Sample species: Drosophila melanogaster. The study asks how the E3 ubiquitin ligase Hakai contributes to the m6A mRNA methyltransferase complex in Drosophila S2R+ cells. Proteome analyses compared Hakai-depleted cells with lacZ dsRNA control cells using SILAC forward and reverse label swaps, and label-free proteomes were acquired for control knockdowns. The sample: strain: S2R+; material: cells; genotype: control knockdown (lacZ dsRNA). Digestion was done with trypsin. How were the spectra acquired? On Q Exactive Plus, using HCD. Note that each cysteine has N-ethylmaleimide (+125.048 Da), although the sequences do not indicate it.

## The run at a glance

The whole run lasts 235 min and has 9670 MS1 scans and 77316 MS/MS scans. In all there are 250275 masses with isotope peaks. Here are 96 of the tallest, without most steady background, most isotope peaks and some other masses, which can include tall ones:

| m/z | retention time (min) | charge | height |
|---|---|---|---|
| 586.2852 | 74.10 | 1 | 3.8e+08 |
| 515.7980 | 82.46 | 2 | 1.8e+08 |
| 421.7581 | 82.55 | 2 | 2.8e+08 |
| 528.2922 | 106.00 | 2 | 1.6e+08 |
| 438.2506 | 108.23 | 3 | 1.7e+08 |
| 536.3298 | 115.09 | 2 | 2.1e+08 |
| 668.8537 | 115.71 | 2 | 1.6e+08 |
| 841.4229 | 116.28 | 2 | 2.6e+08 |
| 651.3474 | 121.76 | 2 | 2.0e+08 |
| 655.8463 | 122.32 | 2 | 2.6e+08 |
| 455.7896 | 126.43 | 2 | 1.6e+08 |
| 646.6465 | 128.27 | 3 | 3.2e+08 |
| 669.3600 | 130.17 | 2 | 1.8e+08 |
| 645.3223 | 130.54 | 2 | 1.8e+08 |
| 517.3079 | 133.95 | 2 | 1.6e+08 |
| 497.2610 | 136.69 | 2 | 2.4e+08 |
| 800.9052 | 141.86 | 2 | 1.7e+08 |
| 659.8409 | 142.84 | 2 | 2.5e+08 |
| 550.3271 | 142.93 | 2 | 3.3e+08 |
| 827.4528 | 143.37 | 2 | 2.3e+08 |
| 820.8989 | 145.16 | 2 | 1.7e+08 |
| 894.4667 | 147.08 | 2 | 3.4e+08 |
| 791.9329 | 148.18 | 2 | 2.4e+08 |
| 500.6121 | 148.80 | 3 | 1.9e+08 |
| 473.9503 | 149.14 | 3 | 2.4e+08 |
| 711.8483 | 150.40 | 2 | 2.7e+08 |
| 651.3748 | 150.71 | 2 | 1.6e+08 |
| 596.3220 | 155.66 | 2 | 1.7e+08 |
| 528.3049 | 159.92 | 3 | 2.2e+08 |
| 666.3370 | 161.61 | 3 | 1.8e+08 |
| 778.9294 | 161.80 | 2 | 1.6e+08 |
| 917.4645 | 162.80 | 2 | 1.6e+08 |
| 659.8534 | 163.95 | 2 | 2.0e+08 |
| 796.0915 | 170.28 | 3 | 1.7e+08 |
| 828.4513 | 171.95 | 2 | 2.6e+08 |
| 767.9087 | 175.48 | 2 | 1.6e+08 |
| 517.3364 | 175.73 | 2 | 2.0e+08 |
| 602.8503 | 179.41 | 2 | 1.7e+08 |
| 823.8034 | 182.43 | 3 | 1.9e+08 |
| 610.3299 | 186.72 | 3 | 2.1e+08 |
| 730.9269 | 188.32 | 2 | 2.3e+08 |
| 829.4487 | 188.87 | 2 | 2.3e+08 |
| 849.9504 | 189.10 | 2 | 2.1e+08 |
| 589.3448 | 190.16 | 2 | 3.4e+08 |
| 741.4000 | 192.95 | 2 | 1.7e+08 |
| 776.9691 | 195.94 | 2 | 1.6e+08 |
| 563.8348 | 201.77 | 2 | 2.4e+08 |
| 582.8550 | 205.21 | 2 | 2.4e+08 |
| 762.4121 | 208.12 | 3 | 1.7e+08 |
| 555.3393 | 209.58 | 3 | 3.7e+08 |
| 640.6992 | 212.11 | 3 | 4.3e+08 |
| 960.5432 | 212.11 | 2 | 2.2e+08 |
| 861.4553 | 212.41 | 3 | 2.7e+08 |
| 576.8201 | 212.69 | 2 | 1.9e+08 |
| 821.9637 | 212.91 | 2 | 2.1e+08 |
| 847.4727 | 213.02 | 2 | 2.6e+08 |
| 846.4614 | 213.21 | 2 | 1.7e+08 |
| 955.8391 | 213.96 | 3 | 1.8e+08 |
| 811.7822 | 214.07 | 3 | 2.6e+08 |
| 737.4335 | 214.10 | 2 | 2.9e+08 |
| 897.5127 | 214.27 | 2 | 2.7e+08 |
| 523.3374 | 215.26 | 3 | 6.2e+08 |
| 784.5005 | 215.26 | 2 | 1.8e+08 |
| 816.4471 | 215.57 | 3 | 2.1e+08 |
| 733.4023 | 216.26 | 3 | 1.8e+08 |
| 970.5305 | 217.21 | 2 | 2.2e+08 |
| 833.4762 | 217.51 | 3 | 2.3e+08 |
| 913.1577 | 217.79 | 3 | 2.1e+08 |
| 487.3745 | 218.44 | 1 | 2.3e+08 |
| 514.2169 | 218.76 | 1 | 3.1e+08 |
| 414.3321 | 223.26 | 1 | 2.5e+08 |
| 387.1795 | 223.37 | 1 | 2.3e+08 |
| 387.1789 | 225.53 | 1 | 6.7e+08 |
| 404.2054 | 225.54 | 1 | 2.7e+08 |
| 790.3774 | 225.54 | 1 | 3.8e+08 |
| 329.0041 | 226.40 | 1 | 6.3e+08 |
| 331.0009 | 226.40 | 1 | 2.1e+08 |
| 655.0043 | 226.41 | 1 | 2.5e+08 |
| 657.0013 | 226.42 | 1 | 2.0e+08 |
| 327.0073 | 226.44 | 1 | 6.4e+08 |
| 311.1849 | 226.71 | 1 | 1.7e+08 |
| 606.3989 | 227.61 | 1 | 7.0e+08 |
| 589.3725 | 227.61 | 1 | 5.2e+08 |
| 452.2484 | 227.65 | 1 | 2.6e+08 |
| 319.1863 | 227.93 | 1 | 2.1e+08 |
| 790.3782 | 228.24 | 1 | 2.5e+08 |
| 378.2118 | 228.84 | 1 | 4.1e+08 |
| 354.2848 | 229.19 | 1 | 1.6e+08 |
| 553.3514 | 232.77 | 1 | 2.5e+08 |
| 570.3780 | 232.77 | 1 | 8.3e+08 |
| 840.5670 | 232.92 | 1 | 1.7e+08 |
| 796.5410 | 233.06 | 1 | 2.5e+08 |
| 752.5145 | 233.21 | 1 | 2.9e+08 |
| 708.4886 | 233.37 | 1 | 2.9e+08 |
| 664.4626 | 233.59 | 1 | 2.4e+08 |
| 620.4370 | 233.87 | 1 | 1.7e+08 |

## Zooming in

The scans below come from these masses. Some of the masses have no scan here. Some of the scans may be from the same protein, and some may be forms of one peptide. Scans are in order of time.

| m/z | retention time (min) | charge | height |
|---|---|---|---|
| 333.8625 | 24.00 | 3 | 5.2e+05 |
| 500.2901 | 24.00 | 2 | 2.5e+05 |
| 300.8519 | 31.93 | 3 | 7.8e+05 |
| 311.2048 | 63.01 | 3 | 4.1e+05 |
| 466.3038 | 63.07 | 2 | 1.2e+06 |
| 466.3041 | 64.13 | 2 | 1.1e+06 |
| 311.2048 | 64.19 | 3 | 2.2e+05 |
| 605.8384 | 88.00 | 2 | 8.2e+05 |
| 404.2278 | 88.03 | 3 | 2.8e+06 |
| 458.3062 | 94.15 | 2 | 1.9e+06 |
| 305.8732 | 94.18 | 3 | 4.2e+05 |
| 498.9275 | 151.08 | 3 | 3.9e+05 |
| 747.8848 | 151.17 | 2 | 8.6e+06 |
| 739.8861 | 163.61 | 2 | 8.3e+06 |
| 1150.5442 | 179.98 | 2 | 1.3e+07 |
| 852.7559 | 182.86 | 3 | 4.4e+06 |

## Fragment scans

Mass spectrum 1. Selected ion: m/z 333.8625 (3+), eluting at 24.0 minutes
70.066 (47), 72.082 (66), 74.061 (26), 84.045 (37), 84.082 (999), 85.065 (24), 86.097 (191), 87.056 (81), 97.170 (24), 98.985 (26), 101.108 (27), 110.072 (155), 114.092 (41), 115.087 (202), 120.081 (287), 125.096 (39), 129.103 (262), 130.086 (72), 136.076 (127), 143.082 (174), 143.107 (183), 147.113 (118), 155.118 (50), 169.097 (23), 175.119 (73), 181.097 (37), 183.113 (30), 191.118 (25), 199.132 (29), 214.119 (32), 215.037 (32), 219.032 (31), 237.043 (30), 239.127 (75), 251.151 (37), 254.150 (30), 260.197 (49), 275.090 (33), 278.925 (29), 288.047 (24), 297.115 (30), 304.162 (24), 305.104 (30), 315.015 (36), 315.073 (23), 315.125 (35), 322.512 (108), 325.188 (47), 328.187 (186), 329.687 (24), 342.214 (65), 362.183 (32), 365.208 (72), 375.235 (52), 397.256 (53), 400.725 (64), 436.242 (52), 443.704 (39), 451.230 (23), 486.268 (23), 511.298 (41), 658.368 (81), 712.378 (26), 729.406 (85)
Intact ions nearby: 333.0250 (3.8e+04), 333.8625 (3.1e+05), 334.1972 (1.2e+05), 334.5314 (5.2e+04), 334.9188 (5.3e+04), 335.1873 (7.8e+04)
Possible sequences: {"KAAAFNHLK": "99%"}
Source protein: HMG-coA reductase degradation 3, isoform A (Hrd3, Q9V415)
Peak annotations:
y1(2+) 74.061
immonium K-NH3 84.082
immonium L/I 86.097
immonium N 87.056
a1 101.108
immonium H 110.072
immonium F 120.081
y1-H2O 129.103
y1-NH3 130.086
y1 147.113
b2-NH3 183.113
y3(2+) 199.132
AAA internal 214.119
b3-NH3 254.150
y2 260.197
b4-NH3 325.188
parent-NH3(3+) 328.187
y5(2+) 329.687
b4 342.214
b7-NH3(2+) 362.183
y6(2+) 365.208
y3 397.256
y7(2+) 400.725
y8(2+) 436.242
y4 511.298
y5 658.368
y6-NH3 712.378
y6 729.406

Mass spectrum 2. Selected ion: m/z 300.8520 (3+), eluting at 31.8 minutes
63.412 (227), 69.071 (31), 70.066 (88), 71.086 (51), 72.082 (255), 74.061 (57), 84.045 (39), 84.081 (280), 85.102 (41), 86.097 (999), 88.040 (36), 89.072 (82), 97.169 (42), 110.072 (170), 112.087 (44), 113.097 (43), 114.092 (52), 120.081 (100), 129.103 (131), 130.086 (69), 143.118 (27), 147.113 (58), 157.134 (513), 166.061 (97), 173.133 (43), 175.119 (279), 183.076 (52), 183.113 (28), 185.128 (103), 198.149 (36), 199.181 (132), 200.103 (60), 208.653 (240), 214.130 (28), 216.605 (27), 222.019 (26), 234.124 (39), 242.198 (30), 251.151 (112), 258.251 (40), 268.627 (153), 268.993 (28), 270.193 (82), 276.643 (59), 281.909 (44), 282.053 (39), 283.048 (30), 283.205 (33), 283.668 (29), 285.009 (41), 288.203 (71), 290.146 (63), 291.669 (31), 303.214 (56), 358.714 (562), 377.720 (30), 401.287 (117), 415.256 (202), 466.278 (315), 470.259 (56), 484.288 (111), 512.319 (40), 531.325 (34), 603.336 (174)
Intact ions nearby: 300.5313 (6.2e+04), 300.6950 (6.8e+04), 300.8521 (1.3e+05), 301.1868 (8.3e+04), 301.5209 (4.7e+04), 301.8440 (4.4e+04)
Possible sequences: {"ALIHYKR": "95%"}
Source protein: HMG-coA reductase degradation 3, isoform A (Hrd3, Q9V415)
Peak annotations:
immonium K-NH3 84.081
immonium L/I 86.097
immonium H 110.072
immonium R-NH3 112.087
a2 157.134
y1 175.119
b2 185.128
IH internal 251.151
y2 303.214
y5(2+) 358.714
y6(2+) 415.256
y3 466.278
y4 603.336

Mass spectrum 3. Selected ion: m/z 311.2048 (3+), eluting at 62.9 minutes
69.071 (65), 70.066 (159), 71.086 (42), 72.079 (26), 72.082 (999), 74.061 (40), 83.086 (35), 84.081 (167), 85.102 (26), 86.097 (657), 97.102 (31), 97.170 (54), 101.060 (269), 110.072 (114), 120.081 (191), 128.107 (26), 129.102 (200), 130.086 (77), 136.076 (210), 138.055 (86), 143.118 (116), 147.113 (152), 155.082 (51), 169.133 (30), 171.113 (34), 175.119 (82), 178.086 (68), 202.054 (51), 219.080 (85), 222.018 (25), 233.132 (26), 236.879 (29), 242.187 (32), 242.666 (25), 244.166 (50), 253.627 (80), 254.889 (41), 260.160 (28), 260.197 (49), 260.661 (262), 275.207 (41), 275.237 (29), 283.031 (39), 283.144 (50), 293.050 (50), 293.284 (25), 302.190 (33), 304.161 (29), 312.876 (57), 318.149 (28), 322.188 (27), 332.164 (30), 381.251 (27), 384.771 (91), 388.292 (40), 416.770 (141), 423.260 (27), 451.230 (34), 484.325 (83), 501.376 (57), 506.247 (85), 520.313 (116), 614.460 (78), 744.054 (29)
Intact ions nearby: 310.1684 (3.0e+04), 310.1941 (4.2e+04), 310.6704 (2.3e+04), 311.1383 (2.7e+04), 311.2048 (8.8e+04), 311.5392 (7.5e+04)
Possible sequences: {"VAM(ox)ILLKK": "99%"}
Source protein: HMG-coA reductase degradation 3, isoform A (Hrd3, Q9V415)
Peak annotations:
immonium V 72.082
y1(2+) 74.061
immonium K-NH3 84.081
immonium L/I 86.097
y1-H2O 129.102
y1-NH3 130.086
a2 143.118
y1 147.113
b2 171.113
AM(ox) internal 219.080
LK internal 242.187
y2 275.207
b3 318.149
AM(ox)I internal 332.164
y6(2+) 381.251
y7-CH4SO(2+) 384.771
y3 388.292
y7(2+) 416.770
y4 501.376
y5 614.460

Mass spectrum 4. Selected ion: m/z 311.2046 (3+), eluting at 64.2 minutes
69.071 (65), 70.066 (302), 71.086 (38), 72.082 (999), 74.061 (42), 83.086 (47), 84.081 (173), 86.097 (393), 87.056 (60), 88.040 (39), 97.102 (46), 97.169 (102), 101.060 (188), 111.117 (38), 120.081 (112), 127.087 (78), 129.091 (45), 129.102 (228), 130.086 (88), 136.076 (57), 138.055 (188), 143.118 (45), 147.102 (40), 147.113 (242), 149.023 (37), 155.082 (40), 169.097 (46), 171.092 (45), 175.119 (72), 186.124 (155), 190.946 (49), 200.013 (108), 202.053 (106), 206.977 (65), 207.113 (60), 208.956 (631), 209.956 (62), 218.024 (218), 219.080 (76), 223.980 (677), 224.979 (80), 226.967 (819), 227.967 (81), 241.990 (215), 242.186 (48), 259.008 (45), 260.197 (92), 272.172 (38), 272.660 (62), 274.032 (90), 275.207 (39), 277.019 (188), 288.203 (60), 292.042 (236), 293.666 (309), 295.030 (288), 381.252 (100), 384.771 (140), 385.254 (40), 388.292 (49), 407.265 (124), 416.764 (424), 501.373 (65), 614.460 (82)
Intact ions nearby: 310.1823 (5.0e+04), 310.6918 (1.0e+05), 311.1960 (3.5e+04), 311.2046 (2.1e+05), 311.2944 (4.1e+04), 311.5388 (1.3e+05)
Same precursor as scan 3. Shared peaks include that scan's y1, y1(2+), y2, y3, y4, y5 and y6(2+).
Possible sequences: {"VAM(ox)ILLKK": "99%"}
Source protein: HMG-coA reductase degradation 3, isoform A (Hrd3, Q9V415)
Peak annotations:
immonium V 72.082
y1(2+) 74.061
immonium K-NH3 84.081
immonium L/I 86.097
y1-H2O 129.102
y1-NH3 130.086
a2 143.118
y1 147.113
y2 275.207
y6(2+) 381.252
y3 388.292
y4 501.373
y5 614.460

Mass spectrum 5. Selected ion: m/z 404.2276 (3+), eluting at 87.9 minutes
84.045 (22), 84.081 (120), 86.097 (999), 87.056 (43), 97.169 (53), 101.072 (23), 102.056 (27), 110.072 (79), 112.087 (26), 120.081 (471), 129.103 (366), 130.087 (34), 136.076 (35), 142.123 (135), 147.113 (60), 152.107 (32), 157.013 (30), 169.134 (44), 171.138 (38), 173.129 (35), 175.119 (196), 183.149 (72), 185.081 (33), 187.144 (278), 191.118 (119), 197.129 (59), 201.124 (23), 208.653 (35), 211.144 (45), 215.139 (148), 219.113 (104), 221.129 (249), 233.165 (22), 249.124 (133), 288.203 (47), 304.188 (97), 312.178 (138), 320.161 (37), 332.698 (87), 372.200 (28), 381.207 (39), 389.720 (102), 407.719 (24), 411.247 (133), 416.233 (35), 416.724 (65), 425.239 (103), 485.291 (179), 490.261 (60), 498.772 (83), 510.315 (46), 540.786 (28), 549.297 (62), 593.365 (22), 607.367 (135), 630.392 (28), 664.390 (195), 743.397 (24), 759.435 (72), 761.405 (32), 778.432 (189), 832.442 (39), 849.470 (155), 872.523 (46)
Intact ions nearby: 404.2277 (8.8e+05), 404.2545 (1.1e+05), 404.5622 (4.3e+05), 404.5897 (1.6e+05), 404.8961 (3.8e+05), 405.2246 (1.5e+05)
Possible sequences: {"ITFANGPVVHR": "99%"}
Source protein: HMG-coA reductase degradation 3, isoform A (Hrd3, Q9V415)
Peak annotations:
immonium L/I 86.097
immonium N 87.056
immonium H 110.072
immonium R-NH3 112.087
immonium F 120.081
y1 175.119
a2 187.144
FA-CO internal 191.118
b2-H2O 197.129
b2 215.139
FA internal 219.113
TF-CO internal 221.129
TF internal 249.124
y5(2+) 304.188
y2 312.178
TFA internal 320.161
y6(2+) 332.698
y7-NH3(2+) 381.207
y7(2+) 389.720
y3 411.247
y8-NH3(2+) 416.724
y8(2+) 425.239
y9-NH3(2+) 490.261
y9(2+) 498.772
y4 510.315
y10-NH3(2+) 540.786
y10(2+) 549.297
y5 607.367
y6 664.390
y7-NH3 761.405
y7 778.432
y8-NH3 832.442
y8 849.470

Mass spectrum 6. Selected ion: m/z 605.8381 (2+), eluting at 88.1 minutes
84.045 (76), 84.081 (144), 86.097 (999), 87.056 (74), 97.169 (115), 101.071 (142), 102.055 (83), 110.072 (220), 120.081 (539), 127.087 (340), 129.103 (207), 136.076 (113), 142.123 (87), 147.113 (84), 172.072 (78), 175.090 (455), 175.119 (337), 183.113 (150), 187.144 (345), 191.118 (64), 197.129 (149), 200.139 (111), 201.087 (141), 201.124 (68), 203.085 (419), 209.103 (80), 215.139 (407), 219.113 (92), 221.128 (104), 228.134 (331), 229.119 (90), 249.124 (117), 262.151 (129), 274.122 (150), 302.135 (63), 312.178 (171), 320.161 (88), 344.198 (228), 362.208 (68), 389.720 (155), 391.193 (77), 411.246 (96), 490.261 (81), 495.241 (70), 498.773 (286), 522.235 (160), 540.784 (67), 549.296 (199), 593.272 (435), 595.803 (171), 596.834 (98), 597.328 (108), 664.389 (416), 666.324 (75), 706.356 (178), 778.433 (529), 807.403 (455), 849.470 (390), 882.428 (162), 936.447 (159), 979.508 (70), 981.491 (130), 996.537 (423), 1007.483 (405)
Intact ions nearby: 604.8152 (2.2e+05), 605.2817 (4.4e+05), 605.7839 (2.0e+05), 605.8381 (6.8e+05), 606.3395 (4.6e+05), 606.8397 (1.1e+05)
Same neutral mass as scan 5, at another charge and at about the same time. Recurring here: that scan's y2, y3, y6, y7, y7(2+), y8, y9(2+) and y10(2+).
Possible sequences: {"ITFANGPVVHR": "99%"}
Source protein: HMG-coA reductase degradation 3, isoform A (Hrd3, Q9V415)
Peak annotations:
immonium L/I 86.097
immonium N 87.056
immonium H 110.072
immonium F 120.081
NG internal 172.072
y1 175.119
a2 187.144
FA-CO internal 191.118
b2-H2O 197.129
b2 215.139
FA internal 219.113
TF-CO internal 221.128
TF internal 249.124
y2 312.178
TFA internal 320.161
b3-H2O 344.198
b3 362.208
y7(2+) 389.720
y3 411.246
y9-NH3(2+) 490.261
y9(2+) 498.773
y10-NH3(2+) 540.784
y10(2+) 549.296
parent-H2O(2+) 596.834
parent-NH3(2+) 597.328
y6 664.389
y7 778.433
y8 849.470
y9-NH3 979.508
y9 996.537

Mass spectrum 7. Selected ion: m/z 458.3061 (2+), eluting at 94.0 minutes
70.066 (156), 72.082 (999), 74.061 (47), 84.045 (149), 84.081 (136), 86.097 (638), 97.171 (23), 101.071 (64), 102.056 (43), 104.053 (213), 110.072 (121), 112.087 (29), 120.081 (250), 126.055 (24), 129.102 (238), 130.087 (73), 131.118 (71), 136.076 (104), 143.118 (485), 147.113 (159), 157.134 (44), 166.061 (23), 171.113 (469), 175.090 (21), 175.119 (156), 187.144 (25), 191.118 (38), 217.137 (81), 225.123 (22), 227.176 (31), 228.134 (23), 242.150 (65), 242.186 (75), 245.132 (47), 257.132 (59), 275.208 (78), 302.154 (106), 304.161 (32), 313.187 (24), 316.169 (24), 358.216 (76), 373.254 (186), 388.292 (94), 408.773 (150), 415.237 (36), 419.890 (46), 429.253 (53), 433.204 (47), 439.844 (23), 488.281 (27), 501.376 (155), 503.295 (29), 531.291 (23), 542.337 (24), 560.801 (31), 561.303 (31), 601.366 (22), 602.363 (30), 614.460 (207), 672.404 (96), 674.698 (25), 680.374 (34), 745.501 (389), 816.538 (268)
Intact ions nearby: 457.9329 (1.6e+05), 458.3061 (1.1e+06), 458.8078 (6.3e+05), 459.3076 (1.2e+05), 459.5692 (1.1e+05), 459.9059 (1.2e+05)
Against scan 4, this peptide measures about 15.99 Da lighter. The peaks in common include that scan's y1, y2, y3, y4 and y5. Moved by the same mass, divided by the ion's charge: scan 4's y6(2+) to 373.254.
Possible sequences: {"VAMILLKK": "99%"}
Source protein: HMG-coA reductase degradation 3, isoform A (Hrd3, Q9V415)
Peak annotations:
immonium V 72.082
immonium K-NH3 84.081
immonium L/I 86.097
immonium M 104.053
y1-H2O 129.102
y1-NH3 130.087
a2 143.118
y1 147.113
b2 171.113
MI-CO internal 217.137
IL internal 227.176
LK internal 242.186
MI internal 245.132
y2 275.208
b3 302.154
AMI internal 316.169
MIL internal 358.216
y6(2+) 373.254
y3 388.292
y7(2+) 408.773
b4 415.237
AMIL internal 429.253
y4 501.376
y5 614.460
y6 745.501
y7 816.538

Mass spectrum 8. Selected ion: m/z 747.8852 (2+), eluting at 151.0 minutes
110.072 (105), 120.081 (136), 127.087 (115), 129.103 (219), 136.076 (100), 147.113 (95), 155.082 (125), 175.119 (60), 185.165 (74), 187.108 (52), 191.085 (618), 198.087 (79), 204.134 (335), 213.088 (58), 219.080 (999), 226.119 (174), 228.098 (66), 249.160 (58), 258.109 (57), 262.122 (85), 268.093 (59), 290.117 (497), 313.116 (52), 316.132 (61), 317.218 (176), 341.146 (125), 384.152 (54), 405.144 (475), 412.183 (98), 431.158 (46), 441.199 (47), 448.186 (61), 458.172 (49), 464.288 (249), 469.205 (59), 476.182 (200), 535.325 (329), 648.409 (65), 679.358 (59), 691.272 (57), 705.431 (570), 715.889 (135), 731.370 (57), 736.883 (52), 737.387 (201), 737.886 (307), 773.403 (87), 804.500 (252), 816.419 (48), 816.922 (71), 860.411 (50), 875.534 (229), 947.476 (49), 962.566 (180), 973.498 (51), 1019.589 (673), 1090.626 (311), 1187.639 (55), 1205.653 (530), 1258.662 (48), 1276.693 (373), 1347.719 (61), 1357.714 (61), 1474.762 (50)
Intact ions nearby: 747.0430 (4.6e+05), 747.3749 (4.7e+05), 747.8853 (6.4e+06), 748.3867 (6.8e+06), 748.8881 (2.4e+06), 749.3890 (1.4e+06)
Possible sequences: {"M(ox)AADAGSAVGIAFLGK": "99%"}
Source protein: HMG-coA reductase degradation 3, isoform A (Hrd3, Q9V415)
Peak annotations:
immonium F 120.081
y1-H2O 129.103
y1 147.113
b2-CH4SO 155.082
y2-NH3 187.108
a2 191.085
y2 204.134
b2 219.080
b3-CH4SO 226.119
AAD internal 258.109
a3 262.122
b3 290.117
y3 317.218
b4-CH4SO 341.146
b4 405.144
b5-CH4SO 412.183
a5 448.186
b5-H2O 458.172
y4 464.288
b6-CH4SO 469.205
b5 476.182
y5 535.325
y6 648.409
b8 691.272
y7 705.431
parent-CH4SO(2+) 715.889
y8 804.500
y9 875.534
y10 962.566
y11 1019.589
y12 1090.626
y13-H2O 1187.639
y13 1205.653
y14 1276.693
y15 1347.719

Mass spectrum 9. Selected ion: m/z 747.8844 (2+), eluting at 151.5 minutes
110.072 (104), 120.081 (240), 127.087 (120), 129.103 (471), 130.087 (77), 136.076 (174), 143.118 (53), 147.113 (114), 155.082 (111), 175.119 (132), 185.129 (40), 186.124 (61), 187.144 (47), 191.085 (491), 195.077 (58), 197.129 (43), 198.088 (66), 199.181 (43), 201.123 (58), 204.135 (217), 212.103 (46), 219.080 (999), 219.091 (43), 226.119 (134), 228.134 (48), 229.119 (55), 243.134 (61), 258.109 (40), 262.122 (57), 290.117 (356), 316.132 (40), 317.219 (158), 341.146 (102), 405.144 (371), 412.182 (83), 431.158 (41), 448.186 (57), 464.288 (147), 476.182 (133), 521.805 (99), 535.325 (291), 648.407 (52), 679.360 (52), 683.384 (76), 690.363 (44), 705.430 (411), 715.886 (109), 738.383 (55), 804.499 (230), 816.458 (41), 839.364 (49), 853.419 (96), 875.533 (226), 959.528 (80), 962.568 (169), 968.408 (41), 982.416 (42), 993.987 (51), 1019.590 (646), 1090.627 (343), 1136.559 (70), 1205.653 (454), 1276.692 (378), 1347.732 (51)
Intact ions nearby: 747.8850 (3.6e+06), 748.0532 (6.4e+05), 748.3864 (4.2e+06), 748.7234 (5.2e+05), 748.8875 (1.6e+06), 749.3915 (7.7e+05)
Same precursor as scan 8 and at about the same time. Recurring here: that scan's y8, y9, y10, y11, y12, y13, y14 and y15.
Possible sequences: {"M(ox)AADAGSAVGIAFLGK": "99%"}
Source protein: HMG-coA reductase degradation 3, isoform A (Hrd3, Q9V415)
Peak annotations:
immonium F 120.081
y1-H2O 129.103
y1-NH3 130.087
y1 147.113
b2-CH4SO 155.082
IA internal 185.129
y2-H2O 186.124
a2 191.085
y2 204.135
b2 219.080
b3-CH4SO 226.119
AVG internal 228.134
AAD internal 258.109
a3 262.122
b3 290.117
y3 317.219
b4-CH4SO 341.146
b4 405.144
b5-CH4SO 412.182
a5 448.186
y4 464.288
b5 476.182
y5 535.325
y6 648.407
y7 705.430
parent-CH4SO(2+) 715.886
y8 804.499
y9 875.533
y10 962.568
y11 1019.590
y12 1090.627
y13 1205.653
y14 1276.692
y15 1347.732

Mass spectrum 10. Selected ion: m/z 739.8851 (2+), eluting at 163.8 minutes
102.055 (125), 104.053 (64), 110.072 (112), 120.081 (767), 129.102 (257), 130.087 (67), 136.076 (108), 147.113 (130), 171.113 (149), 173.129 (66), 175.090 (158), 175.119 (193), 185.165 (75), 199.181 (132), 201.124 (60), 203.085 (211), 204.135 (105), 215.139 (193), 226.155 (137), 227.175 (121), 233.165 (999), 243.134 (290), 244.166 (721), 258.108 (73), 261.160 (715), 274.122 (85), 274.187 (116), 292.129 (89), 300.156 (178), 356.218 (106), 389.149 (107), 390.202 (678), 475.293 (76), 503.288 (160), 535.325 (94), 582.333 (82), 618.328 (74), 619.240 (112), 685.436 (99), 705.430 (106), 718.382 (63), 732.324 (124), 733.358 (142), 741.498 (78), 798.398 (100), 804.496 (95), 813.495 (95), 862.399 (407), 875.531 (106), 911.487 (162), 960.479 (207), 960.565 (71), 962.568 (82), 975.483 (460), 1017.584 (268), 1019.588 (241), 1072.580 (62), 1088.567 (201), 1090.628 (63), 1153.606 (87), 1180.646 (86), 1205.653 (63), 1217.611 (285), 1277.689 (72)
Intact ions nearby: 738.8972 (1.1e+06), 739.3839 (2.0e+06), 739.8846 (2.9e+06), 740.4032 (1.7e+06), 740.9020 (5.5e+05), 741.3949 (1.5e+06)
Compared with scan 9, this peptide measures about 16.00 Da lighter. The peaks in common include that scan's y5, y7, y8, y9, y10, y11, y12 and y13. Shifted by that mass: that scan's b2 to 203.085, b3 to 274.122, b4 to 389.149.
Possible sequences: {"MAADAGSAVGIAFLGK": "99%"}
Source protein: HMG-coA reductase degradation 3, isoform A (Hrd3, Q9V415)
Peak annotations:
immonium M 104.053
immonium F 120.081
y1-H2O 129.102
y1-NH3 130.087
y1 147.113
a2 175.090
b2 203.085
y2 204.135
AAD internal 258.108
b3 274.122
b4 389.149
y5 535.325
y7 705.430
y8 804.496
y9 875.531
y10 962.568
y11 1019.588
y12 1090.628
y13 1205.653
Apparently also in the isolation window: FLEIIEDM(ox)NIPK (2+), giving y2 244.166, b2 261.160, b3 390.202, b4 503.288, y5 618.328, y6 733.358, y7 862.399, y8 975.483, y9 1088.567, y10 1217.611

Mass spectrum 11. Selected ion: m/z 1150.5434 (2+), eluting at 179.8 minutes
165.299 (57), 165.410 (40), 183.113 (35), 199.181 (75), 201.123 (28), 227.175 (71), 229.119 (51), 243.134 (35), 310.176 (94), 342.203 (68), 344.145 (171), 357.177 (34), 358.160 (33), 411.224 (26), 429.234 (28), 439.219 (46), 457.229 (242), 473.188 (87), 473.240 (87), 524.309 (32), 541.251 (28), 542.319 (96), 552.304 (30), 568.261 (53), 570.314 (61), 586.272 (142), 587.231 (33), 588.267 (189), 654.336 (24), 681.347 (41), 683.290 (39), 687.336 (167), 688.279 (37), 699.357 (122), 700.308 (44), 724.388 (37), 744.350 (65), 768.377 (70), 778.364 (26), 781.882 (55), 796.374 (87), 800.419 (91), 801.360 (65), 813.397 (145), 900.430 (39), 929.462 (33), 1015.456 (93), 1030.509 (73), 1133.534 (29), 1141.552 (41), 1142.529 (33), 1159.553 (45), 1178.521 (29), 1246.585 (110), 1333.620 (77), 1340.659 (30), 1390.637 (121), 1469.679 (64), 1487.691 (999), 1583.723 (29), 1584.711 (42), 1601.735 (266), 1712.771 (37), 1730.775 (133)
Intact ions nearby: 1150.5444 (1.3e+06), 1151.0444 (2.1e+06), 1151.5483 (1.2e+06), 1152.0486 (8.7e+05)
Possible sequences: {"LLDDLENPGSSETEIVDYYK": "99%"}
Source protein: HMG-coA reductase degradation 3, isoform A (Hrd3, Q9V415)
Peak annotations:
a2 199.181
LD-CO internal 201.123
b2 227.175
LD internal 229.119
LE internal 243.134
y2 310.176
b3 342.203
LDD internal 344.145
LEN internal 357.177
DLE internal 358.160
a4 429.234
b4-H2O 439.219
b4 457.229
DDLE internal 473.188
y3 473.240
a5 542.319
b5-H2O 552.304
b5 570.314
y4 588.267
b6-H2O 681.347
y5 687.336
b6 699.357
y13(2+) 744.350
b7-NH3 796.374
y6 800.419
b7 813.397
y7 929.462
y8 1030.509
y9-NH3 1142.529
y9 1159.553
y10 1246.585
y11 1333.620
y12 1390.637
y13-H2O 1469.679
y13 1487.691
y14-H2O 1583.723
y14-NH3 1584.711
y14 1601.735
y15-H2O 1712.771
y15 1730.775

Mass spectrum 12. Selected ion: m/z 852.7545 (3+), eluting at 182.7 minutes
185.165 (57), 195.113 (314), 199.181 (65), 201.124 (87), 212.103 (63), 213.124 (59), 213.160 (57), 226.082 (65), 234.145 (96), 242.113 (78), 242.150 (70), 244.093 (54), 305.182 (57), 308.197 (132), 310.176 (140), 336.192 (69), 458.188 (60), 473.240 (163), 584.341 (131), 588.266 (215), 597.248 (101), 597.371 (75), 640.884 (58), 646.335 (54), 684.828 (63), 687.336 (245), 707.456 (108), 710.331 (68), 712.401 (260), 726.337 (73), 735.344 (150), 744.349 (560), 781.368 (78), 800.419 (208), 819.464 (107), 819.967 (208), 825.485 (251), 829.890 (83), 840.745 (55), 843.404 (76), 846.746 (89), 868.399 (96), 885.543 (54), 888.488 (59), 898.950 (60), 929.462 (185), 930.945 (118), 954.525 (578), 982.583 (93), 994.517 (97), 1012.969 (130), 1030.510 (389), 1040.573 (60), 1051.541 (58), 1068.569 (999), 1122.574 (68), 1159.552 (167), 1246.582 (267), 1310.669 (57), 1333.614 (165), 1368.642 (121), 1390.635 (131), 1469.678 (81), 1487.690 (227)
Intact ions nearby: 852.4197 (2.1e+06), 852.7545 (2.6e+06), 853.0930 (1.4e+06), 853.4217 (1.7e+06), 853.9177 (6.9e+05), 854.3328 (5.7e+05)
Possible sequences: {"VRLLDDLENPGSSETEIVDYYK as its M+1 isotope": "99%"}
Source protein: HMG-coA reductase degradation 3, isoform A (Hrd3, Q9V415)
Peak annotations:
IV-CO internal 185.165
NP internal 212.103
IV internal 213.160
EN-H2O internal 226.082
PGS internal 242.113
EN internal 244.093
y2 310.176
PGSSE internal 458.188
y3 473.240
y4 588.266
b5 597.371
b12-H2O(2+) 646.335
y5 687.336
b6 712.401
y13-H2O(2+) 735.344
y13(2+) 744.349
y6 800.419
b7 825.485
parent-NH3(3+) 846.746
y7 929.462
b8 954.525
y8 1030.510
a9 1040.573
b9-NH3 1051.541
b9 1068.569
y9 1159.552
y10 1246.582
y11 1333.614
y12 1390.635
y13-H2O 1469.678
y13 1487.690

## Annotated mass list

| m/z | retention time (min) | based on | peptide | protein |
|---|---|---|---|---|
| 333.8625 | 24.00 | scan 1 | KAAAFNHLK | Hrd3 |
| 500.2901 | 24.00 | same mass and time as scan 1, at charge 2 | KAAAFNHLK | Hrd3 |
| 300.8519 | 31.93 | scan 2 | ALIHYKR | Hrd3 |
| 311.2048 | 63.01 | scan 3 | VAM(ox)ILLKK | Hrd3 |
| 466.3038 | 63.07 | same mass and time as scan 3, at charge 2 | VAM(ox)ILLKK | Hrd3 |
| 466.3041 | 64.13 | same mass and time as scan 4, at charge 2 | VAM(ox)ILLKK | Hrd3 |
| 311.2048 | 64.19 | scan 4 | VAM(ox)ILLKK | Hrd3 |
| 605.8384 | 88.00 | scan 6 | ITFANGPVVHR | Hrd3 |
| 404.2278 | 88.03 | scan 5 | ITFANGPVVHR | Hrd3 |
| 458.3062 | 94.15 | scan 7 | VAMILLKK | Hrd3 |
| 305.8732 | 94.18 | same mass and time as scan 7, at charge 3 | VAMILLKK | Hrd3 |
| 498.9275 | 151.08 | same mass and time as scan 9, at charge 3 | M(ox)AADAGSAVGIAFLGK | Hrd3 |
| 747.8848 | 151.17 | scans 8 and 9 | M(ox)AADAGSAVGIAFLGK | Hrd3 |
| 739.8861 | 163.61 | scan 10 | MAADAGSAVGIAFLGK | Hrd3 |
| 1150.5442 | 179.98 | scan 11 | LLDDLENPGSSETEIVDYYK | Hrd3 |
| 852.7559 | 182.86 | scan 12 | VRLLDDLENPGSSETEIVDYYK as its M+1 isotope | Hrd3 |

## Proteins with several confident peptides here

- Scans 1, 2, 3, 4, 5, 6, 7, 8, 9, 10, 11 and 12: 7 peptides of HMG-coA reductase degradation 3, isoform A (Hrd3, Q9V415). These scans cover residues 168-183, 278-284, 293-325 and 363-378 of its 819 residues.